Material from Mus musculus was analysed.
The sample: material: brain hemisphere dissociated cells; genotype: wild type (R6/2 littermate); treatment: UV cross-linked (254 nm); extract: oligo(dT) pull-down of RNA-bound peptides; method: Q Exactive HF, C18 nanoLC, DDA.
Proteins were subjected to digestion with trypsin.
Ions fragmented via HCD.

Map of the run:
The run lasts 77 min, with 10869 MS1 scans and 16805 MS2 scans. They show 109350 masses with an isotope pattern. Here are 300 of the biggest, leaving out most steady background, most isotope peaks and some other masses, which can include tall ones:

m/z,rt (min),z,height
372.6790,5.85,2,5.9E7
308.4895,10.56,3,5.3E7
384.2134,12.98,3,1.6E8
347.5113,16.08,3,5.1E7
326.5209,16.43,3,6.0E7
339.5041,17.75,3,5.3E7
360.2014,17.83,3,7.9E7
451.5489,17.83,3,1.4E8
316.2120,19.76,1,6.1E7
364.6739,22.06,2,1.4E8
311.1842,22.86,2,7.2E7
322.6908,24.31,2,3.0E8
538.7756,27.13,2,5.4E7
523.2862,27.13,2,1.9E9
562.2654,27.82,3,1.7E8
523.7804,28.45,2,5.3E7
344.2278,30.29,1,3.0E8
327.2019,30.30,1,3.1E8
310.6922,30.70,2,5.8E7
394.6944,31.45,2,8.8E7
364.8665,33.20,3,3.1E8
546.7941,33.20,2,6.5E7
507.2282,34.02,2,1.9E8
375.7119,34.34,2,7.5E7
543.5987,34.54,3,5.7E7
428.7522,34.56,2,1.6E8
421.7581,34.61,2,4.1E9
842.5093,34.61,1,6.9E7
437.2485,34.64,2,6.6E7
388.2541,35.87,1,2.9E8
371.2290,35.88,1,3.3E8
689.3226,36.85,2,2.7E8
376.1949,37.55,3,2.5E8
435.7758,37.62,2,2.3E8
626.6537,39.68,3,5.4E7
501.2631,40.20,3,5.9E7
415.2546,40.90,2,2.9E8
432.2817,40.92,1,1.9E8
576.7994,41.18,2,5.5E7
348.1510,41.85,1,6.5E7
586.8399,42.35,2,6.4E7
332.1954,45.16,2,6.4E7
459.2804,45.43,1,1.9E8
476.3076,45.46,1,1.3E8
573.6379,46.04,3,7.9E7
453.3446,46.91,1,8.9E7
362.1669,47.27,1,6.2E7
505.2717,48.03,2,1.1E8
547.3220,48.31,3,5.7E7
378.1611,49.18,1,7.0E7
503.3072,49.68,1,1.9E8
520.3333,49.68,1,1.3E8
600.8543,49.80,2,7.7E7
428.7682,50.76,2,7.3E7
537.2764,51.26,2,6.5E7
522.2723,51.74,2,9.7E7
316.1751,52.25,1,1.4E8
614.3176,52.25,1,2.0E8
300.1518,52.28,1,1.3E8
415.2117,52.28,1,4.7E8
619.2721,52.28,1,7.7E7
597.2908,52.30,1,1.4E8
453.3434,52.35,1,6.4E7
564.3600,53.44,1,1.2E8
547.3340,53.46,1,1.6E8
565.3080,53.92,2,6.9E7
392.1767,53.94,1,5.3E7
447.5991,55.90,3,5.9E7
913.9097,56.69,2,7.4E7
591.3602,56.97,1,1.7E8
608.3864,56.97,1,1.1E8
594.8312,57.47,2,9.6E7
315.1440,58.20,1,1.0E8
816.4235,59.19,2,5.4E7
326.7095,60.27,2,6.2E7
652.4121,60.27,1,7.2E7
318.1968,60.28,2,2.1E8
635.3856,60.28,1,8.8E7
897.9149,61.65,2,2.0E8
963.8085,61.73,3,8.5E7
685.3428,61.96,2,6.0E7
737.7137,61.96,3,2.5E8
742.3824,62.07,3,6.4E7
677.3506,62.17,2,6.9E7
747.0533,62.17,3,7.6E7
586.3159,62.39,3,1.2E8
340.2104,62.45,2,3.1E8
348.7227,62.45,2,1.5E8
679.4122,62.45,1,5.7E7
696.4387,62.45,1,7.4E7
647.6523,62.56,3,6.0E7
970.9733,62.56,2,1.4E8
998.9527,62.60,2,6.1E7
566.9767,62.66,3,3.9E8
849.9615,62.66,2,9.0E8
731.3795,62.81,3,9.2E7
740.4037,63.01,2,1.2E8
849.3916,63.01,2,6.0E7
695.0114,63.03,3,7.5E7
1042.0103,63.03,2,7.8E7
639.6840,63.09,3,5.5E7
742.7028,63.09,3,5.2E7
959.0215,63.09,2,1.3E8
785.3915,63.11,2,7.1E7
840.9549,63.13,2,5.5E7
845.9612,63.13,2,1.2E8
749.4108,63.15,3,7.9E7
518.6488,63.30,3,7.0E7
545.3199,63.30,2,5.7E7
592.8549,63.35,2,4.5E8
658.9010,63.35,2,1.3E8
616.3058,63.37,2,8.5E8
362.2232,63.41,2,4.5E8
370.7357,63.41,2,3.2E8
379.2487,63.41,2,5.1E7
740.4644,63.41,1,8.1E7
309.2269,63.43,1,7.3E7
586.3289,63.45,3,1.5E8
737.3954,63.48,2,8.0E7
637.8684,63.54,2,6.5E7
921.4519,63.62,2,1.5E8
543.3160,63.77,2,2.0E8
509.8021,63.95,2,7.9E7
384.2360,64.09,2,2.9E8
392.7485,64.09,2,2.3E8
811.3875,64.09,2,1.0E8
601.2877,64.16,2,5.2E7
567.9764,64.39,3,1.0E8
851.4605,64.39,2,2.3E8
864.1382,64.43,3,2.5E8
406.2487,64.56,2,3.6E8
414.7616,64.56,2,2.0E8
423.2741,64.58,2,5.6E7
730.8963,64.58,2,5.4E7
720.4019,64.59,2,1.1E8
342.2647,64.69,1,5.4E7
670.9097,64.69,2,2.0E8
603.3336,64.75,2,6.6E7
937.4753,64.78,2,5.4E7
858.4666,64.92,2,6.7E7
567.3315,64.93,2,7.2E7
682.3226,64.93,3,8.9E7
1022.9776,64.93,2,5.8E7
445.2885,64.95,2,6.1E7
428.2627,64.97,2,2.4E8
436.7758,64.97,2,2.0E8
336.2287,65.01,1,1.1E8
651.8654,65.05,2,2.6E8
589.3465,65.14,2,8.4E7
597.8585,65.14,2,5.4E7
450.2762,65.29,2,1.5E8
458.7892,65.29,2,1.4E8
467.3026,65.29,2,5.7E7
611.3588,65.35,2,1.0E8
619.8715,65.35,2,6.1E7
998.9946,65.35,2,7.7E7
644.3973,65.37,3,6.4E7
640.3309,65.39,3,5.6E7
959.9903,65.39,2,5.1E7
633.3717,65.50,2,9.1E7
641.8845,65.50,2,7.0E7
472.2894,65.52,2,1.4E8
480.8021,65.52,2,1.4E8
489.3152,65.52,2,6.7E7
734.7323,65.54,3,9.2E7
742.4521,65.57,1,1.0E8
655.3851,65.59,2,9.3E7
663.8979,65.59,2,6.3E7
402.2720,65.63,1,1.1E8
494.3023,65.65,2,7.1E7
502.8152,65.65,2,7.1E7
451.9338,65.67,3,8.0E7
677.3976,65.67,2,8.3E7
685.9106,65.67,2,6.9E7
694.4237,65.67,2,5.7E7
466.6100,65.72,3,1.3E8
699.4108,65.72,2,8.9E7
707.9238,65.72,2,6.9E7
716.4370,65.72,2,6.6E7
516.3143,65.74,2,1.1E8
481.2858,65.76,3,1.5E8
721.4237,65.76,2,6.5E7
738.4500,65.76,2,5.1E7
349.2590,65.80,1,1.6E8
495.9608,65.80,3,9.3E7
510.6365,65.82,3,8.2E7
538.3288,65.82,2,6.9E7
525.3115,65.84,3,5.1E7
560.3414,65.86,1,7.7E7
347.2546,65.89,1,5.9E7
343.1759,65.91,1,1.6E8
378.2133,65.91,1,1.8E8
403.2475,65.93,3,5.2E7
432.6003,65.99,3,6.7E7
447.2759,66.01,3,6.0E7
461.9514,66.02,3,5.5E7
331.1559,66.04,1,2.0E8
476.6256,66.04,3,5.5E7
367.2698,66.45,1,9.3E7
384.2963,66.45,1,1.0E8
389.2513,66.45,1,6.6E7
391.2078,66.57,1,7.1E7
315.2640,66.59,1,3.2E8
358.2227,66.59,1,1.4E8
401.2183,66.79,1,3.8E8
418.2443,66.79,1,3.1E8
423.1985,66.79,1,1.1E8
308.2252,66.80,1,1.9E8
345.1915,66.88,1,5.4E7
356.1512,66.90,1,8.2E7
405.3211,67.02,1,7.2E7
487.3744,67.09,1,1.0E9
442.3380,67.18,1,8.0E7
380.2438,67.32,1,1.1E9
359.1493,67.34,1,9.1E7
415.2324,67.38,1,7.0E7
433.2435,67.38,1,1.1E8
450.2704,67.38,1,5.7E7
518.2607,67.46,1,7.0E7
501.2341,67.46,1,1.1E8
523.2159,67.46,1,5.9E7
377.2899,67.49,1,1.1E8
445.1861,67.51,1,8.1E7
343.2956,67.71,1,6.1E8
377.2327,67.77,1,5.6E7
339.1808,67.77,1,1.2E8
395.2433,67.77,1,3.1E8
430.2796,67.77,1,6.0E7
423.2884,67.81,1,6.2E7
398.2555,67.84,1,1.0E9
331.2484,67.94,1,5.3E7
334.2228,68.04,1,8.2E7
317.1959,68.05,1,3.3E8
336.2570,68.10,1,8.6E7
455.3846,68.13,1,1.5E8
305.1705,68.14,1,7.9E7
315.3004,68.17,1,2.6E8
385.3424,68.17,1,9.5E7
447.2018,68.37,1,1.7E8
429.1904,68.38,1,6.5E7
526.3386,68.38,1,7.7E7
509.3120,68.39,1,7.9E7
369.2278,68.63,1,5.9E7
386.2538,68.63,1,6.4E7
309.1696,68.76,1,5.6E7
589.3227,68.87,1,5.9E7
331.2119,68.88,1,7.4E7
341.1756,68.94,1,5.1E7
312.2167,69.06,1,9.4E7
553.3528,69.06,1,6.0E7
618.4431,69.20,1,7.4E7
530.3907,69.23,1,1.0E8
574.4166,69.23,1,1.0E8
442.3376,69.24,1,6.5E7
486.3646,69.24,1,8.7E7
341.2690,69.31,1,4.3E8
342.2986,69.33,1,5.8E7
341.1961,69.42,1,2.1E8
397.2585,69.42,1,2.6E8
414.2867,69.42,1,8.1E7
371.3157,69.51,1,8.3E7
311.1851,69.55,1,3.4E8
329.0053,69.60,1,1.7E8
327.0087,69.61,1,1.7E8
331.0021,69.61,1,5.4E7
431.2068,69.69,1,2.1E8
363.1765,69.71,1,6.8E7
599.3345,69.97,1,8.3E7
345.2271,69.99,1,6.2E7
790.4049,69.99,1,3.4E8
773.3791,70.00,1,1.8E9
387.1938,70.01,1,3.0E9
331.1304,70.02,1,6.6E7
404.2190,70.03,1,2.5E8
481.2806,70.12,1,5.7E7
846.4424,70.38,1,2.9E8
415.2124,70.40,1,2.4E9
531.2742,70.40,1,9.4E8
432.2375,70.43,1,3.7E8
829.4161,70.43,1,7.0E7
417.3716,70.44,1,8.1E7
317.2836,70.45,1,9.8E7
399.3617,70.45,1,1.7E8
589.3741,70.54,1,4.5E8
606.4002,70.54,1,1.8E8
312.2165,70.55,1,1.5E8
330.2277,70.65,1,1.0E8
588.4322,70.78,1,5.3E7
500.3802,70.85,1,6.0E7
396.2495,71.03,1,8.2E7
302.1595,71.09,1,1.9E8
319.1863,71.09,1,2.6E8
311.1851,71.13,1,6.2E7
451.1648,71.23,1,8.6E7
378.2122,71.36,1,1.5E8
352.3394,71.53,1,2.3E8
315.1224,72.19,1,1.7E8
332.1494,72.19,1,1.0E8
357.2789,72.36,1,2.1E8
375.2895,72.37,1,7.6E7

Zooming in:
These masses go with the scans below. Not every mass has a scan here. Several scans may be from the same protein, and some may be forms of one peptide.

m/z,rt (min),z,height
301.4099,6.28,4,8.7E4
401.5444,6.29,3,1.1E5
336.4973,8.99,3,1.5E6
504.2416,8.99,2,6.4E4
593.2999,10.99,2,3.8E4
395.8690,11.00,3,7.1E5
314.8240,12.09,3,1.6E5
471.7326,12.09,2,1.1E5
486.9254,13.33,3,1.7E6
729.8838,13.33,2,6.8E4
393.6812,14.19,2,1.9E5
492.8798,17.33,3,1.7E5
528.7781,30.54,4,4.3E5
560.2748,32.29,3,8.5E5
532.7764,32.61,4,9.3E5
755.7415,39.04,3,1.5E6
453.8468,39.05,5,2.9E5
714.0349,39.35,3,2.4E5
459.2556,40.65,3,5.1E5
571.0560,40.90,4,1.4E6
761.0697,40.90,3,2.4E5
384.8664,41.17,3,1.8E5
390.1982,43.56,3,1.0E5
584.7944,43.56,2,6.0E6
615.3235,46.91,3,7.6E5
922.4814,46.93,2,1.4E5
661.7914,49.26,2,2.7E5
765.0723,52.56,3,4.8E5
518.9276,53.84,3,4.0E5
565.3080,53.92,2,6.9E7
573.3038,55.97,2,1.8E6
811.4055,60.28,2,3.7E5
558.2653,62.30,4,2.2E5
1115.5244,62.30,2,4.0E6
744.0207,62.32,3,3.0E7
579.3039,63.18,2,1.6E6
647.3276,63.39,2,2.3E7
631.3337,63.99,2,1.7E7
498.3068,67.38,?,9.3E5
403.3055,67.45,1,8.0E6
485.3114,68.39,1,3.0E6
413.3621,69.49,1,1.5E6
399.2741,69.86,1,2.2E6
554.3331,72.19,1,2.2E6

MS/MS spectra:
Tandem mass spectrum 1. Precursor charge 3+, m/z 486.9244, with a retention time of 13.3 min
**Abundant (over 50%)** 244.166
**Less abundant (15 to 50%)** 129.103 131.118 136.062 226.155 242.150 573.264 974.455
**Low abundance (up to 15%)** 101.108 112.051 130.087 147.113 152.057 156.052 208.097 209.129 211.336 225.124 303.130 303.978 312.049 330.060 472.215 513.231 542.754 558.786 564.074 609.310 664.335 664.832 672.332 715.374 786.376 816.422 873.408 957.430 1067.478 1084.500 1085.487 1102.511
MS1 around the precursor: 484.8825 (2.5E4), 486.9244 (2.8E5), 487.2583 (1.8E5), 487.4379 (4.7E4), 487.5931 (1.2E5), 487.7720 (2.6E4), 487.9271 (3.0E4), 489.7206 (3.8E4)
What each peak is:
147.11: y1
244.17: y2
715.37: y6
816.42: y7
558.79: y10^2+
609.31: y11^2+
242.15: b2
129.10: y1-H2O
130.09: y1-NH3
226.16: y2-H2O
664.34: y12-H2O^2+
664.83: y12-NH3^2+
225.12: b2-NH3
303.13: int TSN
472.22: int NKND
101.11: immonium K
Hits:
  IQTSNVTNKNDPK | secure, 99%

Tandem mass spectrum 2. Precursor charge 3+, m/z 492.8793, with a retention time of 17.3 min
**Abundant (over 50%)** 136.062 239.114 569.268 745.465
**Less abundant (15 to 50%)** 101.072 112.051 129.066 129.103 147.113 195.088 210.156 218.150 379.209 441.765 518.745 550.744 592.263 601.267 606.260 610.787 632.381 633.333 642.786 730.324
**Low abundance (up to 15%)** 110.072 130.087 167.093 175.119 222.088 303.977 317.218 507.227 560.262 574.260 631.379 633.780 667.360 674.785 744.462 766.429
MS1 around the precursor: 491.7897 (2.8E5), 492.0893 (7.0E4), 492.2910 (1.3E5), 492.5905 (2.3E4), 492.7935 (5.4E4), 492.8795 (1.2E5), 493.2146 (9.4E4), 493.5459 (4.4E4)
What each peak is:
175.12: y1
379.21: y3
507.23: y8^2+
550.74: y9^2+
601.27: y10^2+
674.79: y11^2+
129.07: b2
518.75: y9-CH4SO^2+
569.27: y10-CH4SO^2+
592.26: y10-H2O^2+
642.79: y11-CH4SO^2+
101.07: a2
Hits:
  GAM(+15.99)TSSM(+15.99)ERDFGR | secure, 99%

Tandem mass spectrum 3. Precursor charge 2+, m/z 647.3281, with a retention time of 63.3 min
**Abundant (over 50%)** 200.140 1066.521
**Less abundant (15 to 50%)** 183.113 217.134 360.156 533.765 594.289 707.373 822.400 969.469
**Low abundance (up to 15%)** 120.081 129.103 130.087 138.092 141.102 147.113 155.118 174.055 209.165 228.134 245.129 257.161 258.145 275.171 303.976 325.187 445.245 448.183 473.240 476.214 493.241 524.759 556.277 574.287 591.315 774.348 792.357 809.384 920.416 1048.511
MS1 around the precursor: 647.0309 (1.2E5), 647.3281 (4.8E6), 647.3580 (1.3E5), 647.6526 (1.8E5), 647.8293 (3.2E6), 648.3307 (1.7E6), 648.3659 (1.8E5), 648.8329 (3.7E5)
What each peak is:
147.11: y1
275.17: y2
493.24: y3
594.29: y4
707.37: y5
822.40: y6
969.47: y7
1066.52: y8
533.77: y8^2+
228.13: b2
325.19: b3
129.10: y1-H2O
130.09: y1-NH3
257.16: y2-H2O
258.15: y2-NH3
476.21: y3-NH3
1048.51: y8-H2O
524.76: y8-H2O^2+
200.14: a2
217.13: int PF-CO
245.13: int PF
360.16: int PFD
448.18: int TW(+31.99)Q
473.24: int LPFD
574.29: int PFDLT
792.36: int PFDLTW(+31.99)
120.08: immonium F
Hits:
  NLPFDLTW(+31.99)QK | probable, 90%

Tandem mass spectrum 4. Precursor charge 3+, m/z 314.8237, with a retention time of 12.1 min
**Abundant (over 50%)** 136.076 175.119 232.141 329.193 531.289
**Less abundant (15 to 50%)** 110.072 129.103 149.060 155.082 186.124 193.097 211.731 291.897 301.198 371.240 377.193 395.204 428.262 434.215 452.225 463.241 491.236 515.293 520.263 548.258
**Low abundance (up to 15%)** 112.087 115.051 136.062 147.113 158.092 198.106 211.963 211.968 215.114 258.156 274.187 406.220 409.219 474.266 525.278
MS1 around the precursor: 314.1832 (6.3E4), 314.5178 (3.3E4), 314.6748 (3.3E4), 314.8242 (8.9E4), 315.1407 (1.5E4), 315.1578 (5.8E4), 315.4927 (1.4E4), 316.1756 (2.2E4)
What each peak is:
175.12: y1
232.14: y2
395.20: y3
198.11: y3^2+
452.23: y4
377.19: b3
434.22: b4
491.24: b5
548.26: b6
158.09: y1-NH3
215.11: y2-NH3
406.22: a4
463.24: a5
520.26: a6
115.05: int GG
112.09: immonium R-NH3
136.08: immonium Y
Hits:
  RYGGGGYGR | secure, 99%

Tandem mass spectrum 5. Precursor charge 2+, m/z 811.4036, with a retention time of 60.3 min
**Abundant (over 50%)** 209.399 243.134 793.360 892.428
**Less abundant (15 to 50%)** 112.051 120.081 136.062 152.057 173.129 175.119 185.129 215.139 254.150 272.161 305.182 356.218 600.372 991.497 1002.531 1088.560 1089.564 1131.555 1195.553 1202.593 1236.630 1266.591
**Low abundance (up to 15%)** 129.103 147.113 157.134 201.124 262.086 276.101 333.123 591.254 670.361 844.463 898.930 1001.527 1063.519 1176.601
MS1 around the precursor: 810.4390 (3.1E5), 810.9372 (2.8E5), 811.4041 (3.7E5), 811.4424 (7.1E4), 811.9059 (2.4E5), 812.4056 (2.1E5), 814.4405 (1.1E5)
What each peak is:
175.12: y1
793.36: y7
892.43: y8
991.50: y9
1195.55: y11
1266.59: y12
243.13: b2
356.22: b3
591.25: y5-NH3
1131.56: y11-CH4SO
1202.59: y12-CH4SO
215.14: a2
276.10: int AGM(+15.99)
Hits:
  LEIAGM(+15.99)VVGQW(+31.99)AGSR | favoured, 80%
  something else | outside chance, 20%

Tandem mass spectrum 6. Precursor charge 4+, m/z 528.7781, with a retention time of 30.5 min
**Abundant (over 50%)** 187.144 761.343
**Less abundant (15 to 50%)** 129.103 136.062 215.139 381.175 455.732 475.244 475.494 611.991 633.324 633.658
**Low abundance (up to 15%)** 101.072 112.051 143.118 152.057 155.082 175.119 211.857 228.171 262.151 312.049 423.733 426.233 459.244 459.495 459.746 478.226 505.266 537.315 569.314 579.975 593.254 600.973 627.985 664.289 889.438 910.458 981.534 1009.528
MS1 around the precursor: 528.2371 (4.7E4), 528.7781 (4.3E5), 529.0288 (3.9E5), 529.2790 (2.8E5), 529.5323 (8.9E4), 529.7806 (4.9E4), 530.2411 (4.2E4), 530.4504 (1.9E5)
What each peak is:
175.12: y1
262.15: y2
478.23: y4
593.25: y5
664.29: y6
761.34: y7
381.18: y7^2+
889.44: y8
600.97: y16^3+
633.32: y17^3+
475.24: y17^4+
215.14: b2
187.14: a2
155.08: int PG
228.17: int VK
101.07: immonium Q
475.49: y17^4+ isotope
633.66: y17^3+ isotope
Hits:
  TLPGM(+15.99)NRPIQVKPADSESR | secure, 99%

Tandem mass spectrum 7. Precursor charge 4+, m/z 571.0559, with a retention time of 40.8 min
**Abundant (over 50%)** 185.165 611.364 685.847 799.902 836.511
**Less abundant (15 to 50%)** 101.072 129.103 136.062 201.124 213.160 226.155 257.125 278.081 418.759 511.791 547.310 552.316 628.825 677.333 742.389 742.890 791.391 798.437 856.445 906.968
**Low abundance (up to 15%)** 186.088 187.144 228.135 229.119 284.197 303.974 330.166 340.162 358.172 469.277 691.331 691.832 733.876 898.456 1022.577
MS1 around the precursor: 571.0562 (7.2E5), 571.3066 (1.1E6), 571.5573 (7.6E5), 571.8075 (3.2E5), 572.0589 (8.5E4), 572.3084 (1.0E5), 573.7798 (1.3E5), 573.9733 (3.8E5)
What each peak is:
611.36: y5
836.51: y7
418.76: y7^2+
1022.58: y9
511.79: y9^2+
547.31: y10^2+
628.83: y11^2+
685.85: y12^2+
742.39: y13^2+
799.90: y14^2+
856.45: y15^2+
906.97: y16^2+
213.16: b2
284.20: b3
469.28: b5
798.44: b8
129.10: y1-H2O
226.16: y2-H2O
677.33: y12-NH3^2+
733.88: y13-NH3^2+
791.39: y14-NH3^2+
898.46: y16-NH3^2+
552.32: b6-H2O
185.17: a2
186.09: int GQ
201.12: int LD-CO
228.14: int IN
229.12: int LD
257.13: int AGQ
278.08: int NM(+31.99)
330.17: int TLD
358.17: int AGQT
101.07: immonium Q
742.89: y13^2+ isotope
Hits:
  VLAGQTLDINM(+31.99)AGEPKPNRPK | probable, 90%

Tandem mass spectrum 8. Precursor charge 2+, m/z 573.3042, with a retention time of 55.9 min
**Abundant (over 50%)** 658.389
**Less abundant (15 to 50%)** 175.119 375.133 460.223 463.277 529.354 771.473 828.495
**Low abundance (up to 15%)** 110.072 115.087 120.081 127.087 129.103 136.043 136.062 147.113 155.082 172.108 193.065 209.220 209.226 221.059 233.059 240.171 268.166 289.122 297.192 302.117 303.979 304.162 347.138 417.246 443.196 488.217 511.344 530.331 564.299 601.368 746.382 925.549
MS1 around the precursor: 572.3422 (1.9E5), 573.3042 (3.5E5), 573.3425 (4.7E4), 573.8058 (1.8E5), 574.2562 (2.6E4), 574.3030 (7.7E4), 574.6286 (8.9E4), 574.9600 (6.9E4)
What each peak is:
175.12: y1
304.16: y2
417.25: y3
530.33: y4
601.37: y5
658.39: y6
771.47: y7
828.50: y8
925.55: y9
463.28: y9^2+
221.06: b2
375.13: b4
488.22: b5
136.04: a1
193.07: a2
347.14: a4
460.22: a5
564.30: prec-H2O^2+
127.09: int GP-CO
155.08: int GP
268.17: int PGI
Hits:
  M(+31.99)GPGIGAILER | probable, 85%
  something else | outside chance, 15%

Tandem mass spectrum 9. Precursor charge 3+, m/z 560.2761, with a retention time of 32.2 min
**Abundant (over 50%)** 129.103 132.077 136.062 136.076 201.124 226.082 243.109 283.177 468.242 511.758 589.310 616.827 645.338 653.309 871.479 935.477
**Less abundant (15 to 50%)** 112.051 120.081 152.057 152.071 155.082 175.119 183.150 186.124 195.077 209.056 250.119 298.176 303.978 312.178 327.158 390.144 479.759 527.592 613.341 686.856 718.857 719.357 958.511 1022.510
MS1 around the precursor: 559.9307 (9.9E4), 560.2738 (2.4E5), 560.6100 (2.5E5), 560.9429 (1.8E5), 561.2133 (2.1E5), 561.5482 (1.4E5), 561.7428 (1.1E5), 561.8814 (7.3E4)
What each peak is:
175.12: y1
653.31: y5
327.16: y5^2+
935.48: y8
468.24: y8^2+
1022.51: y9
511.76: y9^2+
616.83: y11^2+
645.34: y12^2+
718.86: y13^2+
243.11: b2
390.14: b3
589.31: y5-CH4SO
871.48: y8-CH4SO
958.51: y9-CH4SO
479.76: y9-CH4SO^2+
613.34: y12-CH4SO^2+
686.86: y13-CH4SO^2+
226.08: b2-NH3
155.08: int GP
186.12: int GK
201.12: int IS
283.18: int PGK
298.18: int PIS
120.08: immonium F
719.36: y13^2+ isotope
Hits:
  NQM(+15.99)GPISPGKPM(+15.99)FSR | secure, 99%

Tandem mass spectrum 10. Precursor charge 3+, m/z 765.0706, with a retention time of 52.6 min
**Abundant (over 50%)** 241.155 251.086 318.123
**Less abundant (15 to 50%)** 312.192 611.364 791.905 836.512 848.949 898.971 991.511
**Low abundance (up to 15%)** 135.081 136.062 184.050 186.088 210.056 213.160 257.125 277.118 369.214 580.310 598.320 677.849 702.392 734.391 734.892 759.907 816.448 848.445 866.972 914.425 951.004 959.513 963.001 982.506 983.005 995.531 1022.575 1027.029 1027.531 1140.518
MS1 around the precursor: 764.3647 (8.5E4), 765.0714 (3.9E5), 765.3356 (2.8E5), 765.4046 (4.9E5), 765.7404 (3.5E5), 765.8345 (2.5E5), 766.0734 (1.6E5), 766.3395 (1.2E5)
Compared with scan 7, this peptide measures about 12.00 Da heavier. Recurring here: scan 7's y5, y7 and y9.
What each peak is:
611.36: y5
836.51: y7
1022.58: y9
677.85: y12^2+
734.39: y13^2+
791.91: y14^2+
848.45: y15^2+
898.97: y16^2+
963.00: y17^2+
991.51: y18^2+
1027.03: y19^2+
241.16: b2
312.19: b3
369.21: b4
598.32: b6
702.39: y13-CH4SO^2+
759.91: y14-CH4SO^2+
816.45: y15-CH4SO^2+
866.97: y16-CH4SO^2+
959.51: y18-CH4SO^2+
982.51: y18-H2O^2+
983.01: y18-NH3^2+
580.31: b6-H2O
213.16: a2
186.09: int GQ
257.13: int AGQ
734.89: y13^2+ isotope
848.95: y15^2+ isotope
1027.53: y19^2+ isotope
Hits:
  (+27.99)-VLAGQTLDINM(+15.99)AGEPKPNRPK | probable, 85%
  something else | outside chance, 15%

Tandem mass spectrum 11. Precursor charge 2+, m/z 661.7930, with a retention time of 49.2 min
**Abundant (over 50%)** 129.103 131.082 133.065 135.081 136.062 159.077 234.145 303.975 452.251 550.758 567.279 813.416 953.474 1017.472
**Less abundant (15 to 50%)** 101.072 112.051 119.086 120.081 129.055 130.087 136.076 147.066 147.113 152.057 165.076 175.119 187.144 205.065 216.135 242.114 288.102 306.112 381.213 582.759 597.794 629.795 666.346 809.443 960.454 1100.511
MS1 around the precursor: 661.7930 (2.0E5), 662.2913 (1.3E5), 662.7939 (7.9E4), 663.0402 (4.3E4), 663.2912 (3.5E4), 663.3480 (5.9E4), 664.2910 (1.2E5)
What each peak is:
147.11: y1
234.15: y2
381.21: y3
452.25: y4
567.28: y5
666.35: y6
813.42: y7
960.45: y8
1017.47: y9
582.76: y10^2+
159.08: b2
306.11: b3
129.10: y1-H2O
130.09: y1-NH3
216.14: y2-H2O
953.47: y9-CH4SO
1100.51: y10-CH4SO
550.76: y10-CH4SO^2+
242.11: b3-CH4SO
288.10: b3-H2O
131.08: a2
629.80: prec-CH4SO^2+
205.07: int M(+15.99)G
120.08: immonium F
Hits:
  SAM(+15.99)GM(+15.99)FVDAFSK | secure, 99%

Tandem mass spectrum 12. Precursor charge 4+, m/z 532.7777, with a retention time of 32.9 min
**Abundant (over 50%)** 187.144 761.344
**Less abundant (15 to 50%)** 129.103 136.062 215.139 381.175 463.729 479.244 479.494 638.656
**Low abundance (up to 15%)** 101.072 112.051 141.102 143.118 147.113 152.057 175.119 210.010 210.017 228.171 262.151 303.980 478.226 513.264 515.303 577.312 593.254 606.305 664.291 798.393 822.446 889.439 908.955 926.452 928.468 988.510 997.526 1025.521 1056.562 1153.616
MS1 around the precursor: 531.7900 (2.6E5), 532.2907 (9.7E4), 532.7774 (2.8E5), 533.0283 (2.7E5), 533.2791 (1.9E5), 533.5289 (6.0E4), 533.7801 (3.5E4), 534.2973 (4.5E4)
Relative to scan 6, this peptide measures about 16.00 Da heavier. Shared peaks include that scan's y1, y2, y4, y5, y6, y7, y7^2+ and y8. Shifted by that mass, divided by the ion's charge: that scan's y16^3+ to 606.31, y17^3+ to 638.66, y17^4+ to 479.24.
What each peak is:
175.12: y1
262.15: y2
478.23: y4
593.25: y5
664.29: y6
761.34: y7
381.18: y7^2+
889.44: y8
988.51: y9
908.96: y16^2+
606.31: y16^3+
638.66: y17^3+
479.24: y17^4+
215.14: b2
187.14: a2
228.17: int VK
101.07: immonium Q
479.49: y17^4+ isotope
Hits:
  TLPGM(+31.99)NRPIQVKPADSESR | favoured, 80%
  something else | outside chance, 20%

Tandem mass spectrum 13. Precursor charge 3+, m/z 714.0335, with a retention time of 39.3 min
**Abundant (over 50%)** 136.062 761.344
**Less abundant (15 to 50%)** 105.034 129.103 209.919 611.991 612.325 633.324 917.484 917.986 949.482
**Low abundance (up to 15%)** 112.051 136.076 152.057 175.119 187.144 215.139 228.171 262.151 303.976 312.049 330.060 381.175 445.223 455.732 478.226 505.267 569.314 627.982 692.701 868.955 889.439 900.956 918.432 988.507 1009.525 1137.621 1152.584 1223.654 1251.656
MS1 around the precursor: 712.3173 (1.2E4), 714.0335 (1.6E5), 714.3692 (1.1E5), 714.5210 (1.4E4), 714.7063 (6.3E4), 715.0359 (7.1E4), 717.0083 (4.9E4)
What each peak is:
175.12: y1
262.15: y2
478.23: y4
761.34: y7
381.18: y7^2+
889.44: y8
445.22: y8^2+
988.51: y9
900.96: y16^2+
949.48: y17^2+
633.32: y17^3+
1152.58: b10
1251.66: b11
868.96: y16-CH4SO^2+
917.48: y17-CH4SO^2+
215.14: a2
1223.65: a11
692.70: prec-CH4SO^3+
917.99: y17-CH4SO^2+ isotope
Hits:
  (+27.99)-TLPGM(+15.99)NRPIQVKPADSESR | outside chance, 35%
  something else | favoured, 65%

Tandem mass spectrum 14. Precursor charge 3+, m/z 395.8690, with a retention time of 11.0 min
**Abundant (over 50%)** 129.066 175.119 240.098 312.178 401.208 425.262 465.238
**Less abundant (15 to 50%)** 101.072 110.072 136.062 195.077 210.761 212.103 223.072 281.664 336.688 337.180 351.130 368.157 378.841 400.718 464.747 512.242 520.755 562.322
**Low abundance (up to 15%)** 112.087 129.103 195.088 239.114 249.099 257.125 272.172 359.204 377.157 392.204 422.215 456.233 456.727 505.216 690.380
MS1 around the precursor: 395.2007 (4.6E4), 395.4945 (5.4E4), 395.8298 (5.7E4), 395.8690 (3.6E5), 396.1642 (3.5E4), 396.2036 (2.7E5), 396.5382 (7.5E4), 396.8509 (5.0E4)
What each peak is:
175.12: y1
312.18: y2
425.26: y3
562.32: y4
281.66: y4^2+
690.38: y5
240.10: b2
368.16: b3
337.18: y5-NH3^2+
401.21: y6-NH3^2+
465.24: y7-NH3^2+
223.07: b2-NH3
351.13: b3-NH3
212.10: a2
257.13: int QQ
101.07: immonium Q
110.07: immonium H
112.09: immonium R-NH3
Hits:
  (-17.03)-QQQQQHLHR | secure, 99%

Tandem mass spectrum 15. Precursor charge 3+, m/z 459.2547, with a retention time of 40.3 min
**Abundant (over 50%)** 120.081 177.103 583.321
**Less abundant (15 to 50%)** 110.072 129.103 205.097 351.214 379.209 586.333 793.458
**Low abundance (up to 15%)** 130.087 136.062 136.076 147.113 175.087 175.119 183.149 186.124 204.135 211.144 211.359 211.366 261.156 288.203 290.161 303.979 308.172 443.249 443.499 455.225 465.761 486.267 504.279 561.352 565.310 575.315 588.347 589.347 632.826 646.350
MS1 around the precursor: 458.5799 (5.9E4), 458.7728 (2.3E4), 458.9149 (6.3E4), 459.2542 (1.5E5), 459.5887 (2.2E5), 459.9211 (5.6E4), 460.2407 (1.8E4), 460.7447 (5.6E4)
What each peak is:
147.11: y1
204.14: y2
261.16: y3
486.27: y5
583.32: y6
793.46: y8
465.76: y9^2+
586.33: y12^2+
205.10: b2
129.10: y1-H2O
130.09: y1-NH3
186.12: y2-H2O
177.10: a2
183.15: int PI-CO
211.14: int PI
308.17: int GLH
379.21: int AGLH
110.07: immonium H
120.08: immonium F
Hits:
  GFAGLHPIPPQGGK | secure, 99%

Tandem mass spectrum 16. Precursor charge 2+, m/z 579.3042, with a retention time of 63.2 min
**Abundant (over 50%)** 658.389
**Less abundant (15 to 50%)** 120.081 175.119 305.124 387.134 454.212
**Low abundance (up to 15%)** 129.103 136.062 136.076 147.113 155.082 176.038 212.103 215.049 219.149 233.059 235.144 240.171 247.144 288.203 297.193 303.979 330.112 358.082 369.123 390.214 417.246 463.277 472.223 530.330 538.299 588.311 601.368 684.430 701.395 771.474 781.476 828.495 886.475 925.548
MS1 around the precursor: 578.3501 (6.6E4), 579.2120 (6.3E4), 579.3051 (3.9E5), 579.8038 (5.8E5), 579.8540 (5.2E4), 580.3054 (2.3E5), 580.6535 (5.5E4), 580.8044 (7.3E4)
Compared with scan 8, this peptide measures about 12.00 Da heavier. Recurring here: that scan's y3, y4, y5, y6, y7, y8, y9 and y9^2+. Shifted by that mass: scan 8's b2 to 233.06, b4 to 387.13.
What each peak is:
175.12: y1
417.25: y3
530.33: y4
601.37: y5
658.39: y6
771.47: y7
828.50: y8
925.55: y9
463.28: y9^2+
176.04: b1
233.06: b2
330.11: b3
387.13: b4
215.05: b2-H2O
369.12: b4-H2O
155.08: int GP
212.10: int GPG
Hits:
  (+27.99)-M(+15.99)GPGIGAILER | probable, 90%

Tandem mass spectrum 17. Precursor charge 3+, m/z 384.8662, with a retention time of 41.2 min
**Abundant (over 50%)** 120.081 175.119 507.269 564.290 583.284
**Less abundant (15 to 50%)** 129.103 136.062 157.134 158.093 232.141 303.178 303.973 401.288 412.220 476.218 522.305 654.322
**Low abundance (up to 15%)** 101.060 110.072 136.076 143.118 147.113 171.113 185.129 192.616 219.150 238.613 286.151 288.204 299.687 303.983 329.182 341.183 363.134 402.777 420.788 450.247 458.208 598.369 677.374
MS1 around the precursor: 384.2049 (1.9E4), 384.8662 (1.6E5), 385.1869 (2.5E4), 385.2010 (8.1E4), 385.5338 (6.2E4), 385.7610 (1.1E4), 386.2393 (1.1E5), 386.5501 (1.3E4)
What each peak is:
175.12: y1
232.14: y2
303.18: y3
450.25: y4
507.27: y5
564.29: y6
677.37: y7
171.11: b2
329.18: b4
476.22: b5
158.09: y1-NH3
286.15: y3-NH3
412.22: b5-CH4SO
458.21: b5-H2O
143.12: a2
363.13: int GSAM(+15.99)
120.08: immonium F
Hits:
  LGSAM(+15.99)IGGFAGR | secure, 99%

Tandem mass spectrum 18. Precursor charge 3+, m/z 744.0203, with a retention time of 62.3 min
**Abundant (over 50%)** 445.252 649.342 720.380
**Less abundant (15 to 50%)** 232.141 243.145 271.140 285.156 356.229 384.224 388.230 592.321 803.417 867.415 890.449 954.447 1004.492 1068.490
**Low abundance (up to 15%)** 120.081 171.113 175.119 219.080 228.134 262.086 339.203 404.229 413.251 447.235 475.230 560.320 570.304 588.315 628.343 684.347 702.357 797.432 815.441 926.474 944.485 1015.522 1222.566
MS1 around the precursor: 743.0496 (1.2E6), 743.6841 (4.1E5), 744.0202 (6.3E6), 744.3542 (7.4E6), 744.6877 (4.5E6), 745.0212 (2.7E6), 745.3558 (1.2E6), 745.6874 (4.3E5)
What each peak is:
175.12: y1
232.14: y2
388.23: y4
445.25: y5
592.32: y6
649.34: y7
720.38: y8
867.42: y9
954.45: y10
1068.49: y11
171.11: b2
228.13: b3
285.16: b4
384.22: b5
588.32: b7
702.36: b9
815.44: b10
944.49: b11
1015.52: b12
803.42: y9-CH4SO
890.45: y10-CH4SO
1004.49: y11-CH4SO
1222.57: y13-CH4SO
570.30: b7-H2O
684.35: b9-H2O
797.43: b10-H2O
926.47: b11-H2O
356.23: a5
560.32: a7
219.08: int AM(+15.99)
262.09: int M(+15.99)N
271.14: int GGGV
120.08: immonium F
Hits:
  IGGGVGFGGLEAM(+15.99)NSM(+15.99)AGFGGVGR | secure, 99%

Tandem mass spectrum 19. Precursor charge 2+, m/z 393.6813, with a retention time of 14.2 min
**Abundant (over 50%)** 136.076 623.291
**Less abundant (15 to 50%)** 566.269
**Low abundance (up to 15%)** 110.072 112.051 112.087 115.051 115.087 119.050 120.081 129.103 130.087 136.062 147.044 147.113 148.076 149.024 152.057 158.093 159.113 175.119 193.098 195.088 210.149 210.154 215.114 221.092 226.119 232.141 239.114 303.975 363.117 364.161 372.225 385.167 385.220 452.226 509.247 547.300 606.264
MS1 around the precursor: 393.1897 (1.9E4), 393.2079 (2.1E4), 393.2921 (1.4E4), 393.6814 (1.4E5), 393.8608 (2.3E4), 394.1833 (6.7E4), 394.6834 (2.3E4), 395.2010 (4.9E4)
Compared with scan 4, the neutral mass is about 156.10 Da lighter. The peaks in common include scan 4's y1, y2 and y4. Moved by the same mass: scan 4's b3 to 221.09 (b2 here).
What each peak is:
175.12: y1
232.14: y2
452.23: y4
509.25: y5
566.27: y6
623.29: y7
221.09: b2
158.09: y1-NH3
215.11: y2-NH3
606.26: y7-NH3
193.10: a2
385.17: prec-NH3^2+
115.05: int GG
112.09: immonium R-NH3
136.08: immonium Y
Hits:
  YGGGGYGR | secure, 99%

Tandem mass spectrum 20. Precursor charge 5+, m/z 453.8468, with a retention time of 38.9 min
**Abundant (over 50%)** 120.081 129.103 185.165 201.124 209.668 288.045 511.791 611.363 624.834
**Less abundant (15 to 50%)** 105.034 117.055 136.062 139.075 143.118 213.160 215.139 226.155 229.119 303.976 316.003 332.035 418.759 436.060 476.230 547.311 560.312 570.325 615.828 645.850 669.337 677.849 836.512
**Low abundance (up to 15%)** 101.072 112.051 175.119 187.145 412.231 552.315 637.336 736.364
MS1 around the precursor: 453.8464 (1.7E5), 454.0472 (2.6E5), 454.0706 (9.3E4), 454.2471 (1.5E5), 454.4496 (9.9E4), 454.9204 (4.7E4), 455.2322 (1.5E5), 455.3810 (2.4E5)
Relative to scan 10, the neutral mass is about 27.99 Da lighter. The peaks in common include scan 10's y5, y7 and y12^2+. Shifted by that mass: that scan's b2 to 213.16, b6 to 570.33.
What each peak is:
611.36: y5
836.51: y7
418.76: y7^2+
511.79: y9^2+
547.31: y10^2+
677.85: y12^2+
213.16: b2
570.33: b6
129.10: y1-H2O
226.16: y2-H2O
645.85: y12-CH4SO^2+
669.34: y12-NH3^2+
552.32: b6-H2O
185.17: a2
101.07: immonium Q
Hits:
  VLAGQTLDINM(+15.99)AGEPKPNRPK | probable, 90%

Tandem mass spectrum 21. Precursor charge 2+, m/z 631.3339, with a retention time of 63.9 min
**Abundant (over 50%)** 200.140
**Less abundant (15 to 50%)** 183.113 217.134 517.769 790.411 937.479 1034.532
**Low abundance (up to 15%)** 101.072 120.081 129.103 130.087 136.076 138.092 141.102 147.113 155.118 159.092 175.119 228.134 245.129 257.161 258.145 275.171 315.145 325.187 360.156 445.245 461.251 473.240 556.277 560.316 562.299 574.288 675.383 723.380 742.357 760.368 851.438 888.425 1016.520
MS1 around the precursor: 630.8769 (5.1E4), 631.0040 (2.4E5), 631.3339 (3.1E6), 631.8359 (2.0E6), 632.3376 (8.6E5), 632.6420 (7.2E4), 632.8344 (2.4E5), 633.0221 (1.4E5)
Against scan 3, this peptide measures about 31.99 Da lighter. The peaks in common include that scan's b2, b3, y1 and y2. Shifted by that mass: that scan's y3 to 461.25, y4 to 562.30, y5 to 675.38, y6 to 790.41, y7 to 937.48.
What each peak is:
147.11: y1
275.17: y2
461.25: y3
562.30: y4
675.38: y5
790.41: y6
937.48: y7
1034.53: y8
517.77: y8^2+
228.13: b2
325.19: b3
129.10: y1-H2O
130.09: y1-NH3
257.16: y2-H2O
258.15: y2-NH3
1016.52: y8-H2O
200.14: a2
217.13: int PF-CO
245.13: int PF
315.15: int WQ
360.16: int PFD
473.24: int LPFD
574.29: int PFDLT
760.37: int PFDLTW
101.07: immonium Q
120.08: immonium F
159.09: immonium W
Hits:
  NLPFDLTWQK | secure, 99%

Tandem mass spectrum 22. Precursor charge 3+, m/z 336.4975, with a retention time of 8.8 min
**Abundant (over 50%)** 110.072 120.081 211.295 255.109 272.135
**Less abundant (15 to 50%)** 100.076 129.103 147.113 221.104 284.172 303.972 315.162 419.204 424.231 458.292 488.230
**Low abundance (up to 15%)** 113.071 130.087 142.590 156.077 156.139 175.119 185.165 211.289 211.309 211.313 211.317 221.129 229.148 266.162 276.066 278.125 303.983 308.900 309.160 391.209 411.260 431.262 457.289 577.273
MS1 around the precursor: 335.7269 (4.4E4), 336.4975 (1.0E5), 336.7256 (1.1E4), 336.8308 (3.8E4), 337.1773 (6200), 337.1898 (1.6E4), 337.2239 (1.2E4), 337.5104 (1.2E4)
What each peak is:
147.11: y1
284.17: y2
142.59: y2^2+
488.23: y4
272.14: b2
419.20: b3
577.27: b5
129.10: y1-H2O
130.09: y1-NH3
266.16: y2-H2O
424.23: y4-CH4SO
255.11: b2-NH3
391.21: a3
315.16: prec-CH4SO^3+
110.07: immonium H
120.08: immonium F
Hits:
  DRFTGM(+15.99)HK | secure, 99%

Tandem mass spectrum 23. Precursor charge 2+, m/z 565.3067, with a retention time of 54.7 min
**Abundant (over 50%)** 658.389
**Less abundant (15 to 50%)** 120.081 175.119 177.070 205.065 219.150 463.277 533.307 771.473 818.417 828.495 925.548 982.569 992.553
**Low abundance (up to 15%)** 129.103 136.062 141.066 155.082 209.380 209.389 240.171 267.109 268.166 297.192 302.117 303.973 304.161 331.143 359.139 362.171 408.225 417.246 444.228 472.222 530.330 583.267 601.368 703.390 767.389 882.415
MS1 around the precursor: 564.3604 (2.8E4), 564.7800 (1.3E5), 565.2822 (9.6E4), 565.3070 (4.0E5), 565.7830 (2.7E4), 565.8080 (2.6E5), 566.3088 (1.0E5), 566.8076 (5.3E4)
Relative to scan 16, this peptide measures about 28.00 Da lighter. Shared peaks include scan 16's y3, y4, y5, y6, y7, y8, y9 and y9^2+. Moved by the same mass: that scan's b2 to 205.07, b3 to 302.12, b4 to 359.14.
What each peak is:
175.12: y1
304.16: y2
417.25: y3
530.33: y4
601.37: y5
658.39: y6
771.47: y7
828.50: y8
925.55: y9
463.28: y9^2+
982.57: y10
205.07: b2
302.12: b3
359.14: b4
472.22: b5
141.07: b2-CH4SO
408.23: b5-CH4SO
177.07: a2
331.14: a4
444.23: a5
533.31: prec-CH4SO^2+
155.08: int GP
268.17: int PGI
Hits:
  M(+15.99)GPGIGAILER | secure, 99%

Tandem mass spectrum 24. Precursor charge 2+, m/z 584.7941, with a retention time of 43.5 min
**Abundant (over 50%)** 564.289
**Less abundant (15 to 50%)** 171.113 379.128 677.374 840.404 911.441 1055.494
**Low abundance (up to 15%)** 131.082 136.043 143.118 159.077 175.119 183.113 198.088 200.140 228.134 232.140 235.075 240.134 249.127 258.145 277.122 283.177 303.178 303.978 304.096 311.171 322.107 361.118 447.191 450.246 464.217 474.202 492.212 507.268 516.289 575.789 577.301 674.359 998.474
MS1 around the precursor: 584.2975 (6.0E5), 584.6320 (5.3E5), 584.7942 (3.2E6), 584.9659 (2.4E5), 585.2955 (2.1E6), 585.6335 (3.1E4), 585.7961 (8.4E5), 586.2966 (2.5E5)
Relative to scan 17, this peptide measures about 16.00 Da heavier. Shared peaks include scan 17's b2, y1, y2, y3, y4, y5, y6 and y7. Moved by the same mass: that scan's b5 to 492.21.
What each peak is:
175.12: y1
232.14: y2
303.18: y3
450.25: y4
507.27: y5
564.29: y6
677.37: y7
840.40: y8
911.44: y9
998.47: y10
1055.49: y11
171.11: b2
258.15: b3
492.21: b5
240.13: b3-H2O
311.17: b4-H2O
474.20: b5-H2O
143.12: a2
464.22: a5
575.79: prec-H2O^2+
131.08: int SA-CO
159.08: int SA
228.13: int IGG
235.08: int AM(+31.99)
249.13: int M(+31.99)I-CO
277.12: int M(+31.99)I
304.10: int SAM(+31.99)-H2O
322.11: int SAM(+31.99)
379.13: int GSAM(+31.99)
Hits:
  LGSAM(+31.99)IGGFAGR | probable, 90%

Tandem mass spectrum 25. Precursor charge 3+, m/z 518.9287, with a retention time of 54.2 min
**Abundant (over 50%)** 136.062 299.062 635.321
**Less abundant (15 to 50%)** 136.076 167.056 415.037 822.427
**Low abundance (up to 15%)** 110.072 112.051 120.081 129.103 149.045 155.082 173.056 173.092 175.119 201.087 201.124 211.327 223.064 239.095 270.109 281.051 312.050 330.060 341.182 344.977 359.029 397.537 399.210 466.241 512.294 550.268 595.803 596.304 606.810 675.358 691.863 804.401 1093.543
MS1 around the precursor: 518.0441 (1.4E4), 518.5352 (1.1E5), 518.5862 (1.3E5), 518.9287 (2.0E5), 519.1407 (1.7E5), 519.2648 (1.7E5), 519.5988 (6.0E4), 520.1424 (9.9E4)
What each peak is:
175.12: y1
466.24: y4
550.27: y10^2+
606.81: y11^2+
635.32: y12^2+
691.86: y13^2+
173.06: b2
120.08: immonium F
Hits:
  GDIGLSR(+14.02)GFGDSFGR | outside chance, 35%
  something else | favoured, 65%

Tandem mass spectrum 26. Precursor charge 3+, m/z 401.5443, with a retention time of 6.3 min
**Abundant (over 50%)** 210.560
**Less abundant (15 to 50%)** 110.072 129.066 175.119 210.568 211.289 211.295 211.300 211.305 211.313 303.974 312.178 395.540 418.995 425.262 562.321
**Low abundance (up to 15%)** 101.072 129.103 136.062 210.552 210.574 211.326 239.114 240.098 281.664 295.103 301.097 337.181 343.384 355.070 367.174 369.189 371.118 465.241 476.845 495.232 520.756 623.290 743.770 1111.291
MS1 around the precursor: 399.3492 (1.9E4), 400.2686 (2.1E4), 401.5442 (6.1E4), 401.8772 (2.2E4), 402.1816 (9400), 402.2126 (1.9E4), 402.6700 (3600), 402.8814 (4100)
Against scan 14, the neutral mass is about 17.03 Da heavier. Shared peaks include scan 14's y1, y2, y3, y4 and y4^2+.
What each peak is:
175.12: y1
312.18: y2
425.26: y3
562.32: y4
281.66: y4^2+
337.18: y5-NH3^2+
465.24: y7-NH3^2+
239.11: b2-H2O
240.10: b2-NH3
367.17: b3-H2O
495.23: b4-H2O
623.29: b5-H2O
101.07: a1
395.54: prec-H2O^3+
110.07: immonium H
Hits:
  QQQQQHLHR | secure, 99%

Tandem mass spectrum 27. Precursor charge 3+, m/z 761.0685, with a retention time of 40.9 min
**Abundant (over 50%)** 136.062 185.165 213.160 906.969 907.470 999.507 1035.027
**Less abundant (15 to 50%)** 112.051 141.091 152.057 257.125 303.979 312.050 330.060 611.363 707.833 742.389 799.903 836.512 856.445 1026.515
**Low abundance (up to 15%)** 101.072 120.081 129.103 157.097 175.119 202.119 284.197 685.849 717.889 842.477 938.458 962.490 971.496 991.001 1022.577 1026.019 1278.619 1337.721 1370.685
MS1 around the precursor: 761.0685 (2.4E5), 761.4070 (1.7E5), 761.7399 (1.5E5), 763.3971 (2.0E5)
Same neutral mass as scan 7, at another charge and at about the same time. Shared peaks include that scan's y5, y7, y9, y12^2+, y13^2+, y14^2+, y15^2+ and y16^2+.
What each peak is:
611.36: y5
836.51: y7
1022.58: y9
1370.69: y12
685.85: y12^2+
742.39: y13^2+
799.90: y14^2+
856.45: y15^2+
906.97: y16^2+
999.51: y18^2+
1035.03: y19^2+
213.16: b2
284.20: b3
129.10: y1-H2O
962.49: y17-NH3^2+
991.00: y18-NH3^2+
1026.02: y19-H2O^2+
1026.52: y19-NH3^2+
185.17: a2
257.13: int AGQ
101.07: immonium Q
907.47: y16^2+ isotope
Hits:
  VLAGQTLDINM(+31.99)AGEPKPNRPK | probable, 85%
  something else | outside chance, 15%

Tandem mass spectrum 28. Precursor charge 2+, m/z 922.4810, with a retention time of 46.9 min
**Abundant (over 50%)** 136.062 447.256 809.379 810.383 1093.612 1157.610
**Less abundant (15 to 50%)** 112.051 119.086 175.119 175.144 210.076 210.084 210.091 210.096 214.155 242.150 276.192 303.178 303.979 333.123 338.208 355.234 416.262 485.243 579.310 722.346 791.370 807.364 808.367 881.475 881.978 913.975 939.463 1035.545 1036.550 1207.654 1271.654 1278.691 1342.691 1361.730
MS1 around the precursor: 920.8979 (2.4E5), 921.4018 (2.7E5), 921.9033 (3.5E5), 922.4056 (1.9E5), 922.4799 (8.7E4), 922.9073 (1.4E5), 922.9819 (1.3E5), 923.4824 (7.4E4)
What each peak is:
175.12: y1
303.18: y2
416.26: y3
1157.61: y9
579.31: y9^2+
1271.65: y10
1342.69: y11
242.15: b2
355.23: b3
1093.61: y9-CH4SO
1207.65: y10-CH4SO
1278.69: y11-CH4SO
338.21: b3-NH3
485.24: b4-NH3
214.16: a2
913.98: prec-NH3^2+
333.12: int M(+15.99)AN
Hits:
  QLIM(+15.99)ANPQM(+15.99)QQLIQR | secure, 99%

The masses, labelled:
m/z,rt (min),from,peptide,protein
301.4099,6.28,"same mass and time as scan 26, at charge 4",QQQQQHLHR,Fam120c
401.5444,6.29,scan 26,QQQQQHLHR,Fam120c
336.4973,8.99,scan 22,DRFTGM(+15.99)HK,Celf4
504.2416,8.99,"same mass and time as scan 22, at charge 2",DRFTGM(+15.99)HK,Celf4
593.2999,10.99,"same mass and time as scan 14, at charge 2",(-17.03)-QQQQQHLHR,Fam120c
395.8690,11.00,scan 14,(-17.03)-QQQQQHLHR,Fam120c
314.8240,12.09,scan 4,RYGGGGYGR,Srsf2
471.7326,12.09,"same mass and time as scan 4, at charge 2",RYGGGGYGR,Srsf2
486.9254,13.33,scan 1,IQTSNVTNKNDPK,Raly
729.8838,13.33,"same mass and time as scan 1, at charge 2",IQTSNVTNKNDPK,Raly
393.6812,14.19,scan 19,YGGGGYGR,Srsf2
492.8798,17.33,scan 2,GAM(+15.99)TSSM(+15.99)ERDFGR,Myef2
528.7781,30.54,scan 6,TLPGM(+15.99)NRPIQVKPADSESR,Celf4 (or a close relative)
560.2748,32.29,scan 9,NQM(+15.99)GPISPGKPM(+15.99)FSR,Fam120c
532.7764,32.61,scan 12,TLPGM(+31.99)NRPIQVKPADSESR (uncertain),"Celf4 (or a close relative), if the peptide is right"
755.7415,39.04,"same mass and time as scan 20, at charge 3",VLAGQTLDINM(+15.99)AGEPKPNRPK,Raly
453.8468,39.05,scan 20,VLAGQTLDINM(+15.99)AGEPKPNRPK,Raly
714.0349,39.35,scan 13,(+27.99)-TLPGM(+15.99)NRPIQVKPADSESR (only a guess),"Celf4 (or a close relative), if the peptide is right"
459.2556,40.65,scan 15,GFAGLHPIPPQGGK,Fam120c
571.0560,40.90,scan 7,VLAGQTLDINM(+31.99)AGEPKPNRPK,Raly
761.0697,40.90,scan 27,VLAGQTLDINM(+31.99)AGEPKPNRPK,Raly
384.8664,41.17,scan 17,LGSAM(+15.99)IGGFAGR,Myef2
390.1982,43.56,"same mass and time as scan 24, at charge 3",LGSAM(+31.99)IGGFAGR,Myef2
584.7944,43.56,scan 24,LGSAM(+31.99)IGGFAGR,Myef2
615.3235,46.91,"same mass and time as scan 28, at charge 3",QLIM(+15.99)ANPQM(+15.99)QQLIQR,Ubqln1 (or a close relative)
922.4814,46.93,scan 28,QLIM(+15.99)ANPQM(+15.99)QQLIQR,Ubqln1 (or a close relative)
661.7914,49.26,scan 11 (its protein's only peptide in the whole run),SAM(+15.99)GM(+15.99)FVDAFSK,Exoc8 (rests on one peptide)
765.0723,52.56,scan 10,(+27.99)-VLAGQTLDINM(+15.99)AGEPKPNRPK,Raly
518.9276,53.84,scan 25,GDIGLSR(+14.02)GFGDSFGR (only a guess),"Myef2, if the peptide is right"
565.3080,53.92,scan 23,M(+15.99)GPGIGAILER,Myef2
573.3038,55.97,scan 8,M(+31.99)GPGIGAILER,Myef2
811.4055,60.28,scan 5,LEIAGM(+15.99)VVGQW(+31.99)AGSR (uncertain),"Fam120c, if the peptide is right"
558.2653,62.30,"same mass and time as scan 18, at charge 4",IGGGVGFGGLEAM(+15.99)NSM(+15.99)AGFGGVGR,Myef2
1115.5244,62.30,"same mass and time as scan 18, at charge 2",IGGGVGFGGLEAM(+15.99)NSM(+15.99)AGFGGVGR,Myef2
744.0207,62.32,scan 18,IGGGVGFGGLEAM(+15.99)NSM(+15.99)AGFGGVGR,Myef2
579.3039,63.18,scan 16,(+27.99)-M(+15.99)GPGIGAILER,Myef2
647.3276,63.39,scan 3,NLPFDLTW(+31.99)QK,Myef2
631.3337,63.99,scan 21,NLPFDLTWQK,Myef2
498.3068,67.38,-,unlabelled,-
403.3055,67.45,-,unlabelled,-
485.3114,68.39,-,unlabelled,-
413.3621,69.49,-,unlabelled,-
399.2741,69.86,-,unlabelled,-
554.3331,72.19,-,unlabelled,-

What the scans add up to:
- Scans 1, 7, 10, 20 and 27: 2 peptides of RNA-binding protein Raly (Raly, Q64012). These scans cover residues 5-17 and 79-99 of its 312 residues.
- Scans 2, 3, 8, 16, 17, 18, 21, 23 and 24: 5 peptides of Myelin expression factor 2 (Myef2, Q8C854). These scans cover residues 368-391, 398-410, 426-437, 478-488 and 520-529 of its 591 residues. Scan 25 may belong here too.
- Scans 4 and 19: 2 peptides of Serine/arginine-rich splicing factor 2 (Srsf2, Q62093). These scans cover residues 109-117 of its 221 residues.
- Scans 6 and 22: 2 peptides of CUGBP Elav-like family member 4 (Celf4, Q7TSY6). These scans cover residues 88-95 and 120-138 of its 486 residues. 1 of the peptides could also come from a close relative. Scans 12 and 13 may belong here too.
- Scans 9, 14, 15 and 26: 3 peptides of Constitutive coactivator of PPAR-gamma-like protein 2 (Fam120c, Q8C3F2). These scans cover residues 33-41, 430-444 and 939-952 of its 1091 residues. Scan 5 may belong here too.